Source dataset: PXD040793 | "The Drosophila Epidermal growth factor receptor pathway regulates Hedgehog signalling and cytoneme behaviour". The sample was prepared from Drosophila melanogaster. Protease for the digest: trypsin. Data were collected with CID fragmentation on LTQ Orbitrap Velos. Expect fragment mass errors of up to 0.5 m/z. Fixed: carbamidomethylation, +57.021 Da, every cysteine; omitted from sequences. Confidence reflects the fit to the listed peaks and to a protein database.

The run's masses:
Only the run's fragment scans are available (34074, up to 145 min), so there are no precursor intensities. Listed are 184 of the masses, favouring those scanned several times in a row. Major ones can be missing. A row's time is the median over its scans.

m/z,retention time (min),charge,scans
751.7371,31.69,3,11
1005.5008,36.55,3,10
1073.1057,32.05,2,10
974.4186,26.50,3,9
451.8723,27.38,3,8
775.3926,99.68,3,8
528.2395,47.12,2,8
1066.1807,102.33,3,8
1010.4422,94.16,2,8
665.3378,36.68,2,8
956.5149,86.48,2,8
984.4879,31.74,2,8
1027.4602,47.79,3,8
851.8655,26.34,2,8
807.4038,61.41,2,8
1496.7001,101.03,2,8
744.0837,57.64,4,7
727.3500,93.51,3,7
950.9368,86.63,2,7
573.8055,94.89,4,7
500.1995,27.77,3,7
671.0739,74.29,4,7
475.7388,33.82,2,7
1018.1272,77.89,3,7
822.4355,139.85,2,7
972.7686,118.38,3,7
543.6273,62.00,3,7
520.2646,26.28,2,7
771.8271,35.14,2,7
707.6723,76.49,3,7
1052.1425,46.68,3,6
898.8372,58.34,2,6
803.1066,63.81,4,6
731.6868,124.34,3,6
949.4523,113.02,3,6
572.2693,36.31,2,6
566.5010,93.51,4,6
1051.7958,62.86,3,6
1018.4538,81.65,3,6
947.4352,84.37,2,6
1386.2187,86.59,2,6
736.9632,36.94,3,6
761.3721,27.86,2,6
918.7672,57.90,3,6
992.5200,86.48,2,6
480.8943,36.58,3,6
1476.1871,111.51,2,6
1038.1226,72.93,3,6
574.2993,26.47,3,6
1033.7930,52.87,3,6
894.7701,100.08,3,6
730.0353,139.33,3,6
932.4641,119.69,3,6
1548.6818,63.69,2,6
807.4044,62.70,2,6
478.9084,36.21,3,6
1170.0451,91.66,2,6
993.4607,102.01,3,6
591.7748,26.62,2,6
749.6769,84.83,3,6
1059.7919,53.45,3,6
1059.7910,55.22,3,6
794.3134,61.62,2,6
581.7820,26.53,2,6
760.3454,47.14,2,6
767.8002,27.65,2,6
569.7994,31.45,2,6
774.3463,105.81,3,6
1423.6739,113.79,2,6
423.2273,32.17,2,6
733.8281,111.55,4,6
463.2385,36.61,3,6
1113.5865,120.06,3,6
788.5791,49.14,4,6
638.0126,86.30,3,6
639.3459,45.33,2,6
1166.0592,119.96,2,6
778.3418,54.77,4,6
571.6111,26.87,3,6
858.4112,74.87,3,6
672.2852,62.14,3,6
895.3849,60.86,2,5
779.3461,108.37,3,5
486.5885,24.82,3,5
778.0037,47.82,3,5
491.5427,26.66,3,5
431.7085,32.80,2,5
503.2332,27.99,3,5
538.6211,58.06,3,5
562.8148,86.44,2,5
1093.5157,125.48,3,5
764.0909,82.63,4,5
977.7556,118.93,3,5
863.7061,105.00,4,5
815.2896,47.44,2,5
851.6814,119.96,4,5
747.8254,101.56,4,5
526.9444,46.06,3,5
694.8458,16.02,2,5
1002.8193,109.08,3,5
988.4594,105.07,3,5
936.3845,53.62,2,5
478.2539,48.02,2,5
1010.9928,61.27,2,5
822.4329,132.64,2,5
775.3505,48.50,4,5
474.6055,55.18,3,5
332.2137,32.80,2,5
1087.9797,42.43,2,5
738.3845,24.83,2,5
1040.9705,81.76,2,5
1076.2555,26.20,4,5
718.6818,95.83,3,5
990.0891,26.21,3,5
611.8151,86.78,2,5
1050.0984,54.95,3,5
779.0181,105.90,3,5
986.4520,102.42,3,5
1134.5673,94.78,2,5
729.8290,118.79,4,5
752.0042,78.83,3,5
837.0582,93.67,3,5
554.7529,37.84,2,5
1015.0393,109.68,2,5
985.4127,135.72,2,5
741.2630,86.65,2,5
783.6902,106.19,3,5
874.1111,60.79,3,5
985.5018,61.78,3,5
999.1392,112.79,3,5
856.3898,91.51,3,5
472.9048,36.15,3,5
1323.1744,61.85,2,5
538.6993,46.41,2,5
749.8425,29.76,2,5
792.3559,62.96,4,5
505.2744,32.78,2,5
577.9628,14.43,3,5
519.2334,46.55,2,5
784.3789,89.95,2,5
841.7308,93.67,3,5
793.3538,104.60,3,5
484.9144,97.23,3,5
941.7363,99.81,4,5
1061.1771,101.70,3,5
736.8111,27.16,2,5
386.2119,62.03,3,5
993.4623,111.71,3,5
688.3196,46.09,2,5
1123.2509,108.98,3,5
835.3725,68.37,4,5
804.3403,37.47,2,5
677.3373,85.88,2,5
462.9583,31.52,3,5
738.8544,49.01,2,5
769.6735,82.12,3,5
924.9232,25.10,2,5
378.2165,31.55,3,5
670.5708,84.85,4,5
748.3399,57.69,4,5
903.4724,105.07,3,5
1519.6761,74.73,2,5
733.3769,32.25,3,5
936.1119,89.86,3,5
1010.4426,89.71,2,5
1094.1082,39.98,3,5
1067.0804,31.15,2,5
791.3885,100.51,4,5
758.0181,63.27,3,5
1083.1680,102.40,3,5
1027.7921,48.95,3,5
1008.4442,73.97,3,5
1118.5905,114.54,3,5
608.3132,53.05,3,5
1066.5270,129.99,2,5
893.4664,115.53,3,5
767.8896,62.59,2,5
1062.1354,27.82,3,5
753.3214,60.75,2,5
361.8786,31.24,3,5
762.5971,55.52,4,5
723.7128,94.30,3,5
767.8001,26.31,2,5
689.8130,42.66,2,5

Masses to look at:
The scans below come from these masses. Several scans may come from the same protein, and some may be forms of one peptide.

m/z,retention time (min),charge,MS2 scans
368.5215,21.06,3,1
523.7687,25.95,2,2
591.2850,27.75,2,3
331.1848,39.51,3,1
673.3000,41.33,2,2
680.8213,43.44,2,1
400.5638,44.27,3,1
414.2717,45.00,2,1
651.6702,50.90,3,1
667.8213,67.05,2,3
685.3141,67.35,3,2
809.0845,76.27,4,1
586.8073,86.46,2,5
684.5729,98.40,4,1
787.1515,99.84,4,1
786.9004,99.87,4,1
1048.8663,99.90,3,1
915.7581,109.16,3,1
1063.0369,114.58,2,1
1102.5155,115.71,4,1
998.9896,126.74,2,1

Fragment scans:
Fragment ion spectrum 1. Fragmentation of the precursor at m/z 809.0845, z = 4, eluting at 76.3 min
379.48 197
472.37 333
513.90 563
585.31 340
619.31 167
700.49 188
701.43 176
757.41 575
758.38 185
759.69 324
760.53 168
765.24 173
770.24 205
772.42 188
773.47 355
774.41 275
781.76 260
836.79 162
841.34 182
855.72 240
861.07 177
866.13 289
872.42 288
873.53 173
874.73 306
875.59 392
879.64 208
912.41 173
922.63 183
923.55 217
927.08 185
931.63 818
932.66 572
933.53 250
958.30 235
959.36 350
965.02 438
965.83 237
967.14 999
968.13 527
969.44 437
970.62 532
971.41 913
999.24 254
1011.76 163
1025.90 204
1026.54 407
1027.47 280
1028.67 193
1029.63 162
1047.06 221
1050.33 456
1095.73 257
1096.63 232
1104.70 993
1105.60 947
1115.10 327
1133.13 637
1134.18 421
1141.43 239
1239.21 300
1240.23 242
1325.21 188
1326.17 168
Labelled peaks: 472.37 [y3], 585.31 [y4], 700.49 [y5], 757.41 [y6], 379.48 [y6++], 872.42 [y7], 969.44 [y8], 1026.54 [y9], 513.90 [y9++], 1141.43 [y10], 836.79 [y15++], 999.24 [y18++], 879.64 [y23+++], 619.31 [b9++], 781.76 [b12++], 874.73 [b14++], 931.63 [b15++], 967.14 [b16++], 1047.06 [b17++], 1104.70 [b18++], 1133.13 [b19++], 1239.21 [b21++], 1325.21 [b23++], 866.13 [b14-H2O++], 922.63 [b15-H2O++], 1095.73 [b18-H2O++], 758.38 [y6 M+1], 873.53 [y7 M+1], 1027.47 [y9 M+1]
Matches:
1. CYNCADCHRPLDSVLACDGPDGDIHCR (confidence 0.99)

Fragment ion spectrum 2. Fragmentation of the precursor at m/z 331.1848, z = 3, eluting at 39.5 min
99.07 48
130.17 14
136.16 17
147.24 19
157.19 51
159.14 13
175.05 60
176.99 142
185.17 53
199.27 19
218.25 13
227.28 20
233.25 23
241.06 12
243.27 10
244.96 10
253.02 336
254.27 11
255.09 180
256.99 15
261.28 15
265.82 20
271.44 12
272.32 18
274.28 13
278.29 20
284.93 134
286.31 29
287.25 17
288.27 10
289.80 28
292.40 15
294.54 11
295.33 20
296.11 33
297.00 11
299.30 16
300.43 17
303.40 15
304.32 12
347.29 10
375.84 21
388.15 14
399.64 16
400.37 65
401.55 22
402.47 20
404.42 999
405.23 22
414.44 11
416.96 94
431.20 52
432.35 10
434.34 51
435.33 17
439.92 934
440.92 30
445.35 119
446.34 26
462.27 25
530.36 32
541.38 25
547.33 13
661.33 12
Labelled peaks: 530.36 [y4], 265.82 [y4++], 375.84 [y6++], 404.42 [y7++], 439.92 [y8++], 185.17 [b2], 462.27 [b5], 157.19 [a2]
Matches:
1. LAGGYVFHK (confidence 0.99)

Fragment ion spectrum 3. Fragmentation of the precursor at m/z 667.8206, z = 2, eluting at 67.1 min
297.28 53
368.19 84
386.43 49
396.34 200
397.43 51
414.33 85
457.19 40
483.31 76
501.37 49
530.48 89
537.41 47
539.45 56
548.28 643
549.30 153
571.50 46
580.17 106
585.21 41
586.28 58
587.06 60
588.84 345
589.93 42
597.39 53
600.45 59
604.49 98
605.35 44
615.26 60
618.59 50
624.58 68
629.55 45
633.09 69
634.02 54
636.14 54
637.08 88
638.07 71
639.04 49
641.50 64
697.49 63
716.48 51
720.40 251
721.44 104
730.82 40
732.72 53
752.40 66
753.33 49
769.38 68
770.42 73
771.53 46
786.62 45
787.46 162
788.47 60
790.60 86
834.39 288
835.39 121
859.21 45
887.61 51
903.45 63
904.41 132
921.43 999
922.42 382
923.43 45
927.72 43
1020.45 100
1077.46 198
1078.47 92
Labelled peaks: 548.28 [y4], 720.40 [y6], 834.39 [y7], 921.43 [y8], 1020.45 [y9], 1077.46 [y10], 588.84 [y11++], 414.33 [b5], 501.37 [b6], 615.26 [b7], 787.46 [b9], 903.45 [y8-H2O], 904.41 [y8-NH3], 297.28 [b4-H2O], 396.34 [b5-H2O], 483.31 [b6-H2O], 597.39 [b7-H2O], 769.38 [b9-H2O], 770.42 [b9-NH3], 397.43 [b5-H2O M+1], 549.30 [y4 M+1], 721.44 [y6 M+1], 771.53 [b9-NH3 M+1], 788.47 [b9 M+1], 835.39 [y7 M+1], 922.42 [y8 M+1], 1078.47 [y10 M+1]
Matches:
1. GTVGVSNGDPFER (confidence 0.99)

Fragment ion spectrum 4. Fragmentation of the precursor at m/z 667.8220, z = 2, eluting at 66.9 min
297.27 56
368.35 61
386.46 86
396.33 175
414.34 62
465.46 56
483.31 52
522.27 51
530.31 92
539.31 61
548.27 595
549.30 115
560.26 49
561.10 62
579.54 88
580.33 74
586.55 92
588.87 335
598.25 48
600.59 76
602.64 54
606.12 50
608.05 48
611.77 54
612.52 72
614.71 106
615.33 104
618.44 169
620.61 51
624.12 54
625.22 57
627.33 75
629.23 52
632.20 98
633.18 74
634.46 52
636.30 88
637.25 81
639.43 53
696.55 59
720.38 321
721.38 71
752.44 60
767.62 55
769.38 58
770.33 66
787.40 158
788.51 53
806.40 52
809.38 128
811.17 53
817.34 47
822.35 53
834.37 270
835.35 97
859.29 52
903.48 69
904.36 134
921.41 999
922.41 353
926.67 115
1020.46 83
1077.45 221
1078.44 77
Same precursor as scan 3 and at about the same time. Shared peaks include that scan's b9, y4, y6, y7, y8, y9, y10 and y11++.
Labelled peaks: 548.27 [y4], 720.38 [y6], 834.37 [y7], 921.41 [y8], 1020.46 [y9], 1077.45 [y10], 539.31 [y10++], 588.87 [y11++], 639.43 [y12++], 414.34 [b5], 615.33 [b7], 787.40 [b9], 817.34 [y7-NH3], 903.48 [y8-H2O], 904.36 [y8-NH3], 297.27 [b4-H2O], 396.33 [b5-H2O], 483.31 [b6-H2O], 598.25 [b7-NH3], 769.38 [b9-H2O], 770.33 [b9-NH3], 530.31 [y4-H2O or y10-H2O++], 549.30 [y4 M+1], 721.38 [y6 M+1], 788.51 [b9 M+1], 835.35 [y7 M+1], 922.41 [y8 M+1], 1078.44 [y10 M+1]
Matches:
1. GTVGVSNGDPFER (confidence 0.99)

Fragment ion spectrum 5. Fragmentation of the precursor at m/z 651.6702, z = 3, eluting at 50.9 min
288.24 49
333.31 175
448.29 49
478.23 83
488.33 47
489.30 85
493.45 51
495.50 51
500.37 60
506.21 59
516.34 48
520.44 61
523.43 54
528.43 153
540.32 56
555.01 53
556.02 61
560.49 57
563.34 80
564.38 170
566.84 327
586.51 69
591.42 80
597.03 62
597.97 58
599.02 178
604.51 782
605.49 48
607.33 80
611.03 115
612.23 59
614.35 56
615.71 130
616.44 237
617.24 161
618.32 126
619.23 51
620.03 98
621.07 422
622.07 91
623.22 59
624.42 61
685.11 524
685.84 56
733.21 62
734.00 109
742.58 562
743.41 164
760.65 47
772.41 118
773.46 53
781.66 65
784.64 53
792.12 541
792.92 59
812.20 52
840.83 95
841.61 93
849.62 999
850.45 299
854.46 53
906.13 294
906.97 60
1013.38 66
Labelled peaks: 489.30 [y4], 772.41 [y7], 500.37 [y9++], 564.38 [y10++], 621.07 [y11++], 685.11 [y12++], 742.58 [y13++], 792.12 [y14++], 528.43 [y14+++], 849.62 [y15++], 566.84 [y15+++], 906.13 [y16++], 604.51 [y16+++], 478.23 [b9++], 591.42 [b11++], 773.46 [y7 M+1]
Matches:
1. AAIDVDKIQARPGEGCPR (confidence 0.99)

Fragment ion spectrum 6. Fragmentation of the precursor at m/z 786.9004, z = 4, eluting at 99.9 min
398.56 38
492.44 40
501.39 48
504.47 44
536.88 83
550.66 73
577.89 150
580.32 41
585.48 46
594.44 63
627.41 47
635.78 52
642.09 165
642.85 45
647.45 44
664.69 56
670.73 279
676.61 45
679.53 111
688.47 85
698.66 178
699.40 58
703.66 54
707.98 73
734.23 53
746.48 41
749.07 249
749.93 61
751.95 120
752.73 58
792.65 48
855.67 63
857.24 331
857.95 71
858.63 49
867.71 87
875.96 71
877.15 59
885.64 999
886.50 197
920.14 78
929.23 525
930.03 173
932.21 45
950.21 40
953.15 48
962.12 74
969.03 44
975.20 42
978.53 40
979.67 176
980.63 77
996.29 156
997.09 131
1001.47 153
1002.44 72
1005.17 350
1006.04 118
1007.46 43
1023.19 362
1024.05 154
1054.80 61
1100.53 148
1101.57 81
Labelled peaks: 1007.46 [y10], 577.89 [y11++], 642.09 [y12++], 698.66 [y13++], 749.07 [y14++], 792.65 [y15++], 857.24 [y16++], 885.64 [y17++], 929.23 [y18++], 979.67 [y19++], 1023.19 [y20++], 1001.47 [b10], 1100.53 [b11], 688.47 [b14++], 996.29 [b20++], 1002.44 [b10 M+1], 1101.57 [b11 M+1]
Matches:
1. GFGYGHAPTLVSTSGESTIQFPDGRPLAGPK (confidence 0.99)

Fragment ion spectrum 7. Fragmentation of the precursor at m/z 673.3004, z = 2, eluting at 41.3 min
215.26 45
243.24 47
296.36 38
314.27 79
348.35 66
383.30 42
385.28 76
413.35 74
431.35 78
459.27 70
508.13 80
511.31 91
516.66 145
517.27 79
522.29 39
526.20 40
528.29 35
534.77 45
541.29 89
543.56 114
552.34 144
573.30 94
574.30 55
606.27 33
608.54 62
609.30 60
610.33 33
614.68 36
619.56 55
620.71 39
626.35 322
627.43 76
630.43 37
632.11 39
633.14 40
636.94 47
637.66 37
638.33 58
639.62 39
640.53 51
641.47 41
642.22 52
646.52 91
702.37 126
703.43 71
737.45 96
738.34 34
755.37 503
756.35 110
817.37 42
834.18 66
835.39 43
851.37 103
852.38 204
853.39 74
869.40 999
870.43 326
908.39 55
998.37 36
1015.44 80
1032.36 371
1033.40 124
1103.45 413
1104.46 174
Labelled peaks: 348.35 [y3], 511.31 [y4], 626.35 [y5], 755.37 [y6], 869.40 [y7], 1032.36 [y8], 516.66 [y8++], 1103.45 [y9], 552.34 [y9++], 243.24 [b2], 314.27 [b3], 835.39 [b7], 998.37 [b8], 737.45 [y6-H2O], 851.37 [y7-H2O], 852.38 [y7-NH3], 1015.44 [y8-NH3], 459.27 [b4-H2O], 573.30 [b5-H2O], 702.37 [b6-H2O], 817.37 [b7-H2O], 215.26 [a2], 627.43 [y5 M+1], 756.35 [y6 M+1], 853.39 [y7-NH3 M+1], 870.43 [y7 M+1], 1033.40 [y8 M+1], 1104.46 [y9 M+1]
Matches:
1. ELAYNEDYNSK (confidence 0.99)

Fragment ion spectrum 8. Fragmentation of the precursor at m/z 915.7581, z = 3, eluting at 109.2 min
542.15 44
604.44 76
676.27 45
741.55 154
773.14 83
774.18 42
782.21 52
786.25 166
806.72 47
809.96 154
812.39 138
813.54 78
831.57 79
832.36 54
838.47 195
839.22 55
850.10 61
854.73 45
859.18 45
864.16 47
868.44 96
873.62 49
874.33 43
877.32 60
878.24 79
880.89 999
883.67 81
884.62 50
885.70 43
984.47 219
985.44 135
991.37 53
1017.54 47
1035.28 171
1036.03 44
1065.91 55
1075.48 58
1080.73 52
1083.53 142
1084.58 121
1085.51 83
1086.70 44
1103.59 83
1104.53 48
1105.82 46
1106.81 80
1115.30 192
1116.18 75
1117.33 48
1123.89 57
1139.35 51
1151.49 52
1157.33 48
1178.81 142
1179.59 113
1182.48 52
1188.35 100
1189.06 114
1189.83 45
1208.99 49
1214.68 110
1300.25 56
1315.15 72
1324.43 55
Labelled peaks: 604.44 [y5], 741.55 [y6], 812.39 [y7], 883.67 [y8], 984.47 [y9], 1083.53 [y10], 1189.06 [y22++], 676.27 [b6], 877.32 [b9], 1103.59 [b11], 1151.49 [b22++], 880.89 [y25-H2O+++ or b17++], 813.54 [y7 M+1], 884.62 [y8 M+1], 985.44 [y9 M+1], 1084.58 [y10 M+1], 1104.53 [b11 M+1]
Matches:
1. SGSHFCGGSLIN(deam)EDTVVTAAHCLVGR (confidence 0.60)

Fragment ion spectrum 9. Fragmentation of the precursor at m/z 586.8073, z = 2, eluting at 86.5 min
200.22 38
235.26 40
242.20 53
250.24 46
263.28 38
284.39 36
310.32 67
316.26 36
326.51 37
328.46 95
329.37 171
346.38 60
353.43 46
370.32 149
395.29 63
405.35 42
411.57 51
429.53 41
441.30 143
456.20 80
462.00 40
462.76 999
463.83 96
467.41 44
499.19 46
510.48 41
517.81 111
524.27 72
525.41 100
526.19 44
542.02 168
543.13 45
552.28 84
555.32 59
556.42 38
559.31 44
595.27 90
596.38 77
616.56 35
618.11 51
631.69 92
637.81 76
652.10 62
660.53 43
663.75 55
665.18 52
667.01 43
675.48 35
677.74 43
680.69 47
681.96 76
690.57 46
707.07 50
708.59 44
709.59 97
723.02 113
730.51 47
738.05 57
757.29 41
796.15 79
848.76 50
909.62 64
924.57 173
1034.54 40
Labelled peaks: none made
Matches: unassigned

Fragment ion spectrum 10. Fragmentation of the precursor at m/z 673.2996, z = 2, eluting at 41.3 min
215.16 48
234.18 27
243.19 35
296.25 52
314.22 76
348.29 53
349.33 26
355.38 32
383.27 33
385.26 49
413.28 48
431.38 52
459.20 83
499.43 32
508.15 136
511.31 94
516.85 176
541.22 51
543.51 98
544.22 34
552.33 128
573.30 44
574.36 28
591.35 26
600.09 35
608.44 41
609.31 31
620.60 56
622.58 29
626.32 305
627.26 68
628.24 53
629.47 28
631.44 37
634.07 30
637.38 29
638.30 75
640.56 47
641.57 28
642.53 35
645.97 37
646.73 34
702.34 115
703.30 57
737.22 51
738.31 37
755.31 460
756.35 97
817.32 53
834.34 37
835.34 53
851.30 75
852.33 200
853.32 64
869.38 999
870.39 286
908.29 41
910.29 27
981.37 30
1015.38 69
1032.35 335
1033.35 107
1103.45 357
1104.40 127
The same precursor as scan 7 and at about the same time. The peaks in common include scan 7's y4, y5, y6, y7, y8, y8++, y9 and y9++.
Labelled peaks: 234.18 [y2], 348.29 [y3], 511.31 [y4], 626.32 [y5], 755.31 [y6], 869.38 [y7], 1032.35 [y8], 516.85 [y8++], 1103.45 [y9], 552.33 [y9++], 243.19 [b2], 314.22 [b3], 591.35 [b5], 835.34 [b7], 737.22 [y6-H2O], 851.30 [y7-H2O], 852.33 [y7-NH3], 1015.38 [y8-NH3], 543.51 [y9-H2O++], 296.25 [b3-H2O], 459.20 [b4-H2O], 573.30 [b5-H2O], 702.34 [b6-H2O], 817.32 [b7-H2O], 981.37 [b8-NH3], 215.16 [a2], 627.26 [y5 M+1], 756.35 [y6 M+1], 853.32 [y7-NH3 M+1], 870.39 [y7 M+1], 1033.35 [y8 M+1], 1104.40 [y9 M+1]
Matches:
1. ELAYNEDYNSK (confidence 0.99)

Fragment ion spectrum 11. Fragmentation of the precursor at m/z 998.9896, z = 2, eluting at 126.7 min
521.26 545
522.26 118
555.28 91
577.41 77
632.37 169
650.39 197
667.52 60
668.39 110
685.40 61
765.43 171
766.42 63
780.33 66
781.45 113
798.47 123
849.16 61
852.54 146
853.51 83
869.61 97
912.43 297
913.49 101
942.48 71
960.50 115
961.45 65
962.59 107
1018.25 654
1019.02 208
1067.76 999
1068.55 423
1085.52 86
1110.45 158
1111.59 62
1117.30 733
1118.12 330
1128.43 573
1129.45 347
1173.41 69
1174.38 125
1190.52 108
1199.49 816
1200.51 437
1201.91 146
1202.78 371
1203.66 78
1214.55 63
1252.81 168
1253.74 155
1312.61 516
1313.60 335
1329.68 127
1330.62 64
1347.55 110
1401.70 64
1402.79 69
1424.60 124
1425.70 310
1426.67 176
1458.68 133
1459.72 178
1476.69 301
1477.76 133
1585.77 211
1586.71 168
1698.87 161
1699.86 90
Labelled peaks: 521.26 [y4], 650.39 [y5], 765.43 [y6], 912.43 [y7], 1128.43 [y9], 1199.49 [y10], 1312.61 [y11], 1425.70 [y12], 1585.77 [y13], 1698.87 [y14], 685.40 [b6], 798.47 [b7], 869.61 [b8], 1085.52 [b10], 1347.55 [b12], 1476.69 [b13], 632.37 [y5-H2O], 1110.45 [y9-H2O], 555.28 [b5-NH3], 667.52 [b6-H2O], 668.39 [b6-NH3], 780.33 [b7-H2O], 781.45 [b7-NH3], 852.54 [b8-NH3], 1214.55 [b11-H2O], 1329.68 [b12-H2O], 1458.68 [b13-H2O], 1459.72 [b13-NH3], 522.26 [y4 M+1], 766.42 [y6 M+1], 853.51 [b8-NH3 M+1], 913.49 [y7 M+1], 1111.59 [y9-H2O M+1], 1129.45 [y9 M+1], 1200.51 [y10 M+1], 1313.60 [y11 M+1], 1426.67 [y12 M+1], 1477.76 [b13 M+1], 1586.71 [y13 M+1], 1699.86 [y14 M+1]
Matches:
1. QAVLCILAESFDEPNYK (confidence 0.99)

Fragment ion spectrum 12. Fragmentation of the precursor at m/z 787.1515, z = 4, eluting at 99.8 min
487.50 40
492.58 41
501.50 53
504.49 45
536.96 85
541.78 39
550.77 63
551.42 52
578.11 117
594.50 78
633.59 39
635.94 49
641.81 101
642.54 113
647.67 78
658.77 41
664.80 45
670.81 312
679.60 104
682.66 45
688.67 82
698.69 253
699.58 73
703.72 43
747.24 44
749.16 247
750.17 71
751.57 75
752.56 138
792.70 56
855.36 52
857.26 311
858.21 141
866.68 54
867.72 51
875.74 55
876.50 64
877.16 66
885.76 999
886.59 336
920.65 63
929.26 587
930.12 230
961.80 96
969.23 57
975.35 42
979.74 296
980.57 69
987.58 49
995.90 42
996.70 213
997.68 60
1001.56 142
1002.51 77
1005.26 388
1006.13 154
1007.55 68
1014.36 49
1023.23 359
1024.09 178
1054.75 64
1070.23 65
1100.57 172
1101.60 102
Labelled peaks: 1007.55 [y10], 578.11 [y11++], 641.81 [y12++], 698.69 [y13++], 749.16 [y14++], 857.26 [y16++], 885.76 [y17++], 929.26 [y18++], 979.74 [y19++], 1023.23 [y20++], 1001.56 [b10], 1100.57 [b11], 688.67 [b14++], 1002.51 [b10 M+1], 1101.60 [b11 M+1]
Matches:
1. GFGYGHAPTLVSTSGESTIQFPDGRPLAGPK at M+1 (confidence 0.98)

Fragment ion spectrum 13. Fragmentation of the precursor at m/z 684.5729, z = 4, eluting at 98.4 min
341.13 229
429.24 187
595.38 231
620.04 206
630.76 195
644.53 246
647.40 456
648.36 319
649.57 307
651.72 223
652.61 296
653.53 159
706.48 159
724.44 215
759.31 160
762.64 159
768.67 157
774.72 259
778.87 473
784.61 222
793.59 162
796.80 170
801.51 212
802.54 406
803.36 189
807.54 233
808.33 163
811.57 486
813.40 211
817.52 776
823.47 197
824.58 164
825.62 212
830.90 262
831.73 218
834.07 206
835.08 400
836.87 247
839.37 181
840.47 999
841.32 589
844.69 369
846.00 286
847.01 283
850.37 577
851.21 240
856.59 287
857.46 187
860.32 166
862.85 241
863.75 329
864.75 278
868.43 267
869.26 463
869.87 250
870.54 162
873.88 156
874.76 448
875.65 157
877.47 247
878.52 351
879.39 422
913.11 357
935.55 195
Labelled peaks: none made
Matches: unassigned

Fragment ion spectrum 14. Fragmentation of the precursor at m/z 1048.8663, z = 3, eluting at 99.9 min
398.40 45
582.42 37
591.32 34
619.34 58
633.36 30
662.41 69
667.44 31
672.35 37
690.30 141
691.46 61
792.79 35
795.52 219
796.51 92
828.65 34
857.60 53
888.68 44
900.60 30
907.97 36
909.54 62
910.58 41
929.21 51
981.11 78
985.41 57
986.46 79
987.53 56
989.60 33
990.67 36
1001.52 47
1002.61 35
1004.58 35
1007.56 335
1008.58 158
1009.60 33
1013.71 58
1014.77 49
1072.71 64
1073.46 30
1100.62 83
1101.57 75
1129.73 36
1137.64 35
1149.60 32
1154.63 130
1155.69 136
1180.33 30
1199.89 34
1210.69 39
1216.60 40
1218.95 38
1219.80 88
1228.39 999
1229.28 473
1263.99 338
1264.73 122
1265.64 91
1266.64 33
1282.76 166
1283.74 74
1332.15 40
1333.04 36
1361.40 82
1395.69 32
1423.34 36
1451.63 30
The same neutral mass as scan 6, in a different charge state and at about the same time. Recurring here: that scan's b10, b11, y10 and y18++.
Labelled peaks: 582.42 [y6], 795.52 [y8], 398.40 [y8++], 1007.56 [y10], 1154.63 [y11], 1282.76 [y12], 929.21 [y18++], 1228.39 [y24++], 1263.99 [y25++], 1332.15 [y26++], 619.34 [b6], 690.30 [b7], 1001.52 [b10], 1100.62 [b11], 989.60 [y10-H2O], 1137.64 [y11-NH3], 1264.73 [y12-H2O], 672.35 [b7-H2O], 691.46 [b7 M+1], 796.51 [y8 M+1], 1002.61 [b10 M+1], 1008.58 [y10 M+1], 1283.74 [y12 M+1]
Matches:
1. GFGYGHAPTLVSTSGESTIQFPDGRPLAGPK (confidence 0.99)

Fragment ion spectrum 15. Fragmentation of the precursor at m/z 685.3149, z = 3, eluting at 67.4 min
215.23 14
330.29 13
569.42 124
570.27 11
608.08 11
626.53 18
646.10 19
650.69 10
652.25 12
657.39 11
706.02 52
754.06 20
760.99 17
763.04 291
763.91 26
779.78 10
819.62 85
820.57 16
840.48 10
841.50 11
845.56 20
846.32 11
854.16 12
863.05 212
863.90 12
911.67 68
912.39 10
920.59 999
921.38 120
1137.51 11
Labelled peaks: 569.42 [y9++], 706.02 [y12++], 763.04 [y13++], 819.62 [y14++], 863.05 [y15++], 920.59 [y16++], 911.67 [y16-H2O++]
Matches:
1. TLDSINASDGPDRDVYCR (confidence 0.90)

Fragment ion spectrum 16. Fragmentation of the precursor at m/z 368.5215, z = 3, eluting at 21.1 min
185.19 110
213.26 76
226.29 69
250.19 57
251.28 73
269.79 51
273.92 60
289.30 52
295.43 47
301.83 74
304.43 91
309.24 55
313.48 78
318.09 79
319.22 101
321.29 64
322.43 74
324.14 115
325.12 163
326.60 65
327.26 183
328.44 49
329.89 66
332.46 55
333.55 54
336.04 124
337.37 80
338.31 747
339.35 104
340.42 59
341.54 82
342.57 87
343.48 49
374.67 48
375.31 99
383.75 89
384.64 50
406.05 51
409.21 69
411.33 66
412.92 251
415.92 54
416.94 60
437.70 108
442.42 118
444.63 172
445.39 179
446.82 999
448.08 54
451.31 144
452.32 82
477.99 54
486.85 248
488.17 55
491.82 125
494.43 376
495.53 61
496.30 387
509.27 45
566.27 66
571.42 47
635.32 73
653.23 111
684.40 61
Labelled peaks: 338.31 [y2], 451.31 [y3], 251.28 [b2], 509.27 [b4], 566.27 [b5], 653.23 [b6], 327.26 [b6++], 383.75 [b7++]
Matches:
1. LHEEGSIYR (confidence 0.98)

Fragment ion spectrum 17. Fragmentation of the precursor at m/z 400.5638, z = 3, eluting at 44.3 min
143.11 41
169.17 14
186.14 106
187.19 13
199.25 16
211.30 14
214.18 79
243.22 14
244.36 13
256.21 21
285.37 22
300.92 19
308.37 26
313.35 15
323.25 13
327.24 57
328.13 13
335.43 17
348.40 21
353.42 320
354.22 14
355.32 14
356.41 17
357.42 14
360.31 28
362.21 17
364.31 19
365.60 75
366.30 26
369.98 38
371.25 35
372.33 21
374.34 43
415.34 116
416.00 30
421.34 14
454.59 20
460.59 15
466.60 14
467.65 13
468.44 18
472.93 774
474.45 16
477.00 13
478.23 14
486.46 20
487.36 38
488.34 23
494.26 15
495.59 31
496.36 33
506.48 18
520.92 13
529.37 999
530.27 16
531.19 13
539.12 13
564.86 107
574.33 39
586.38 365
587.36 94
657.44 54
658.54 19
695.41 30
Relative to scan 5, the neutral mass is about 753.32 Da lighter. Shifted by that mass, divided by the ion's charge: that scan's y12++ to 308.37 (y5++ here), y14++ to 415.34 (y7++ here), y15++ to 472.93 (y8++ here), y16++ to 529.37 (y9++ here), y16+++ to 353.42 (y9+++ here).
Labelled peaks: 374.34 [y3], 487.36 [y4], 308.37 [y5++], 415.34 [y7++], 472.93 [y8++], 529.37 [y9++], 353.42 [y9+++], 564.86 [y10++], 143.11 [b2], 256.21 [b3], 371.25 [b4], 186.14 [b4++], 695.41 [b7-H2O]
Matches:
1. AAIDVDKIQAR (confidence 0.99)

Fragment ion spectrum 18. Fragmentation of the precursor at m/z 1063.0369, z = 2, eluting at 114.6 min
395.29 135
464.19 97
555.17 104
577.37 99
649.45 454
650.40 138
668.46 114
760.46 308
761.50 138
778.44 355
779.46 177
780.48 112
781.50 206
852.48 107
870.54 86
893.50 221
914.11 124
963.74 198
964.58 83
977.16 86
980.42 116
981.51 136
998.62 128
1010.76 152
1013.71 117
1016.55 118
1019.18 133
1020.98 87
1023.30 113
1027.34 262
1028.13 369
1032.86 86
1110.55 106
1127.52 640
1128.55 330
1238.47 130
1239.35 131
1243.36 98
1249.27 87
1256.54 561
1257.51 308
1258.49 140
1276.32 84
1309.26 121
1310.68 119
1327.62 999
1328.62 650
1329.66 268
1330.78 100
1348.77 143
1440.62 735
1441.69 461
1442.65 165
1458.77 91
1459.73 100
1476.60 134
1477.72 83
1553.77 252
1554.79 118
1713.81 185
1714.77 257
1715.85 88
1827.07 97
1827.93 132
Relative to scan 11, the neutral mass is about 128.09 Da heavier. Shared peaks include scan 11's b13. Moved by the same mass: scan 11's y4 to 649.45 (y5 here), y5 to 778.44 (y6 here), y6 to 893.50 (y7 here), y9 to 1256.54 (y10 here), y10 to 1327.62 (y11 here).
Labelled peaks: 649.45 [y5], 778.44 [y6], 893.50 [y7], 1127.52 [y9], 1256.54 [y10], 1327.62 [y11], 1440.62 [y12], 1553.77 [y13], 1713.81 [y14], 914.11 [y15++], 963.74 [y16++], 998.62 [b9], 1476.60 [b13], 1110.55 [y9-NH3], 395.29 [b4-NH3], 555.17 [b5-NH3], 668.46 [b6-NH3], 781.50 [b7-NH3], 852.48 [b8-NH3], 980.42 [b9-H2O], 981.51 [b9-NH3], 1458.77 [b13-H2O], 1459.73 [b13-NH3], 650.40 [y5 M+1], 779.46 [y6 M+1], 1128.55 [y9 M+1], 1257.51 [y10 M+1], 1328.62 [y11 M+1], 1441.69 [y12 M+1], 1477.72 [b13 M+1], 1554.79 [y13 M+1]
Matches:
1. QAVLCILAESFDEPNYKK (confidence 0.99)

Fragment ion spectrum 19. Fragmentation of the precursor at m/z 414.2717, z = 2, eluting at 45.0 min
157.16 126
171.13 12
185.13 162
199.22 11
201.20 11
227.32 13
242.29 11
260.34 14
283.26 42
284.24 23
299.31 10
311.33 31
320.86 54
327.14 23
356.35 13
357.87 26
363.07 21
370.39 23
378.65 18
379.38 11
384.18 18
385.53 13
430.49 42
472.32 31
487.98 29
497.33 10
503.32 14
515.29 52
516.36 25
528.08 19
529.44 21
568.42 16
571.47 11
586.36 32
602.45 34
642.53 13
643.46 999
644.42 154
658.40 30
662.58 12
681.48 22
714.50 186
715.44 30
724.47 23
Labelled peaks: 472.32 [y4], 529.44 [y5], 681.48 [b7]
Matches:
1. QGIGVLIK (confidence 0.75)

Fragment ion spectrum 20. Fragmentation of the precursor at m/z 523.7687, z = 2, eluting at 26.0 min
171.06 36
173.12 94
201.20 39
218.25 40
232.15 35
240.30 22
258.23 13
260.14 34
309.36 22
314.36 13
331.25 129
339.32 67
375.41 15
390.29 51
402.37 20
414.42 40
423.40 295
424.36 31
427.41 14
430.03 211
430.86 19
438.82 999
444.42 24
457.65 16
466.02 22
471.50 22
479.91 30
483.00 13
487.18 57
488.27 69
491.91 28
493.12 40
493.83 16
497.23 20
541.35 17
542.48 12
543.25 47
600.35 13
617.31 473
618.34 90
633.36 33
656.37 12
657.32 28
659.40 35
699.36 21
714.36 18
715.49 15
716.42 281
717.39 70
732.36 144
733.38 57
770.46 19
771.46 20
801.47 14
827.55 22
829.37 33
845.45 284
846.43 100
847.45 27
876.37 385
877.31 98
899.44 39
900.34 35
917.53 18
Labelled peaks: 218.25 [y2], 390.29 [y4], 617.31 [y6], 309.36 [y6++], 716.42 [y7], 876.37 [y8], 438.82 [y8++], 488.27 [y9++], 171.06 [b2], 331.25 [b3], 430.03 [b4], 543.25 [b5], 657.32 [b6], 829.37 [b8], 201.20 [y2-NH3], 487.18 [y5-NH3], 699.36 [y7-NH3], 430.86 [b4 M+1], 618.34 [y6 M+1], 717.39 [y7 M+1], 877.31 [y8 M+1]
Matches:
1. AVCVINGDAK (confidence 0.99)

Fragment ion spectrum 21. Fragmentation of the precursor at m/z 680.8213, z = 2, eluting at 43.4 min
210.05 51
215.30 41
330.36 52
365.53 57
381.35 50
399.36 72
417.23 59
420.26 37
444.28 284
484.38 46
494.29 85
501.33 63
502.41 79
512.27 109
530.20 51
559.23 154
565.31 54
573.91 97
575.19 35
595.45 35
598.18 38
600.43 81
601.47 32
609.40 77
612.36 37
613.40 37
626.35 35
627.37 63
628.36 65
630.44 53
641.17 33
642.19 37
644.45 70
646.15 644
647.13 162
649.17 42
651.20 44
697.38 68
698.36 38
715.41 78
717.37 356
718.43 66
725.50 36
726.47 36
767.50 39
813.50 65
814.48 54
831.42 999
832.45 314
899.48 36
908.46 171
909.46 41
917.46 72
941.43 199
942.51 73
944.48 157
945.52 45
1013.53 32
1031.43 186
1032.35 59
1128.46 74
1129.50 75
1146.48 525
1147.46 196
Labelled peaks: 444.28 [y4], 559.23 [y5], 646.15 [y6], 717.37 [y7], 831.42 [y8], 944.48 [y9], 1031.43 [y10], 1146.48 [y11], 573.91 [y11++], 630.44 [y12++], 215.30 [b2], 417.23 [b4], 644.45 [b6], 715.41 [b7], 917.46 [b9], 628.36 [y6-H2O], 1013.53 [y10-H2O], 1128.46 [y11-H2O], 1129.50 [y11-NH3], 399.36 [b4-H2O], 512.27 [b5-H2O], 626.35 [b6-H2O], 627.37 [b6-NH3], 697.38 [b7-H2O], 899.48 [b9-H2O], 502.41 [a5], 647.13 [y6 M+1], 718.43 [y7 M+1], 832.45 [y8 M+1], 945.52 [y9 M+1], 1032.35 [y10 M+1], 1147.46 [y11 M+1]
Matches:
1. TLDSINASDGPDR (confidence 0.99)

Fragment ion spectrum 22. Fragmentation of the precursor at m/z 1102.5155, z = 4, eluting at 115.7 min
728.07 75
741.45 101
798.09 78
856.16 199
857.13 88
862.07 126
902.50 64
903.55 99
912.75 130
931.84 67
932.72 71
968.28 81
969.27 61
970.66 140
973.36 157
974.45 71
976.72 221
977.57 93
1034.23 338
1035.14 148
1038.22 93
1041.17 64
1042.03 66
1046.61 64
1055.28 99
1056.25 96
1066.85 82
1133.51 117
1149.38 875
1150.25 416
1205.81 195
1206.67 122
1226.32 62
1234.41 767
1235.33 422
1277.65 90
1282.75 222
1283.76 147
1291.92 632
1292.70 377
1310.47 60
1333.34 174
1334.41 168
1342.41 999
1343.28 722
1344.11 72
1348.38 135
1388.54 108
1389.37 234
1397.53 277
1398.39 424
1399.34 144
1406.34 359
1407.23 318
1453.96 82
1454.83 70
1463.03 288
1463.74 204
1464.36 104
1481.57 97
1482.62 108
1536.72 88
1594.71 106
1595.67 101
Labelled peaks: 856.16 [y15++], 976.72 [y17++], 1034.23 [y18++], 1149.38 [y20++], 1205.81 [y21++], 1234.41 [y22++], 1342.41 [y24++], 1406.34 [y25++], 1463.03 [y26++], 1536.72 [y27++], 902.50 [b8], 973.36 [b9], 1133.51 [b10], 1277.65 [b12], 1481.57 [b14], 741.45 [b14++], 1594.71 [b15], 862.07 [b16++], 1055.28 [b20++], 1348.38 [b25++], 1042.03 [b29+++], 912.75 [y16++ or b17++], 1291.92 [y23++ or b24++], 974.45 [b9 M+1], 1482.62 [b14 M+1], 1595.67 [b15 M+1]
Matches:
1. WGPHGYGFACGSGFLQTDGLTEDQISANRPFYNPDTTSIK at M+2 (confidence 0.80)

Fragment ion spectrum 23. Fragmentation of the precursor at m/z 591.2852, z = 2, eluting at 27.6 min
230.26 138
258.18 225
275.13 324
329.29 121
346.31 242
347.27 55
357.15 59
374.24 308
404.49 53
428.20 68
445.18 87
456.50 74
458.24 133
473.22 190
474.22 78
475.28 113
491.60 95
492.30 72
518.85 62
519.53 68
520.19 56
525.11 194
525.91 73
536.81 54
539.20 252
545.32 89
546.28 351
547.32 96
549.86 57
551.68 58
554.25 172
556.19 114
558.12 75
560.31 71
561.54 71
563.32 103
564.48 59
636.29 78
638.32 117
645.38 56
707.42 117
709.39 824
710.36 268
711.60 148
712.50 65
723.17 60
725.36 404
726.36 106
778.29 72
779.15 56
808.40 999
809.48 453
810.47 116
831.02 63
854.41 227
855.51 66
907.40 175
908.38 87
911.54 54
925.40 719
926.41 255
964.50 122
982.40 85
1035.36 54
Labelled peaks: 475.28 [y4], 546.28 [y5], 709.39 [y6], 808.40 [y7], 964.50 [y9], 374.24 [b4], 473.22 [b5], 636.29 [b6], 707.42 [b7], 778.29 [b8], 1035.36 [b10], 258.18 [y2-NH3], 458.24 [y4-NH3], 357.15 [b4-NH3], 275.13 [y2 or b3], 445.18 [a5 or y8-H2O++], 907.40 [b9 or y8], 474.22 [b5 M+1], 547.32 [y5 M+1], 710.36 [y6 M+1], 809.48 [y7 M+1]
Matches:
1. CGGVVYAAEQK (confidence 0.99)

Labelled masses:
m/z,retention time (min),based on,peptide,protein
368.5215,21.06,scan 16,LHEEGSIYR,ValRS
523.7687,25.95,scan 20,AVCVINGDAK,Sod1
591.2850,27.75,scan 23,CGGVVYAAEQK,Mlp84B
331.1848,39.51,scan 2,LAGGYVFHK,Mlp84B
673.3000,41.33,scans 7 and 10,ELAYNEDYNSK,thetaTry
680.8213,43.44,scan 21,TLDSINASDGPDR,Mlp84B
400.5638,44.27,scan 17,AAIDVDKIQAR,Mlp84B
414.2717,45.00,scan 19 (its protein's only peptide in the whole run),QGIGVLIK (uncertain),"pol, if the peptide is right (rests on one peptide)"
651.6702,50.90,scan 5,AAIDVDKIQARPGEGCPR,Mlp84B
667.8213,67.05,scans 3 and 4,GTVGVSNGDPFER,thetaTry
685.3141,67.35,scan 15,TLDSINASDGPDRDVYCR,Mlp84B
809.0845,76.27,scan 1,CYNCADCHRPLDSVLACDGPDGDIHCR,Mlp84B
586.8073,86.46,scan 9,not assigned,-
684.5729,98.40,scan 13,not assigned,-
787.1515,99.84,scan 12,GFGYGHAPTLVSTSGESTIQFPDGRPLAGPK at M+1,Mlp84B
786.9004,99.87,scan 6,GFGYGHAPTLVSTSGESTIQFPDGRPLAGPK,Mlp84B
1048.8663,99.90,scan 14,GFGYGHAPTLVSTSGESTIQFPDGRPLAGPK,Mlp84B
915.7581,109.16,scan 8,SGSHFCGGSLIN(deam)EDTVVTAAHCLVGR (uncertain),"thetaTry, if the peptide is right"
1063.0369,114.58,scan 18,QAVLCILAESFDEPNYKK,RpS12
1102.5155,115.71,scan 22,WGPHGYGFACGSGFLQTDGLTEDQISANRPFYNPDTTSIK at M+2 (uncertain),"Mlp84B, if the peptide is right"
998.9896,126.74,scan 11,QAVLCILAESFDEPNYK,RpS12

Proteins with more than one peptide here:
- Scans 1, 2, 5, 6, 12, 14, 15, 17, 21 and 23: 8 peptides of Muscle LIM protein Mlp84B (Mlp84B, Q24400). These scans cover residues 26-34, 207-235, 255-272, 349-375 and 386-416 of its 495 residues. Scan 22 may belong here too.
- Scans 3, 4, 7 and 10: 2 peptides of Trypsin theta (thetaTry, P42278). These scans cover residues 19-31 and 106-116 of its 262 residues. Scan 8 may belong here too.
- Scans 11 and 18: 2 peptides of Small ribosomal subunit protein eS12 (RpS12, P80455). These scans cover residues 53-70 of its 139 residues.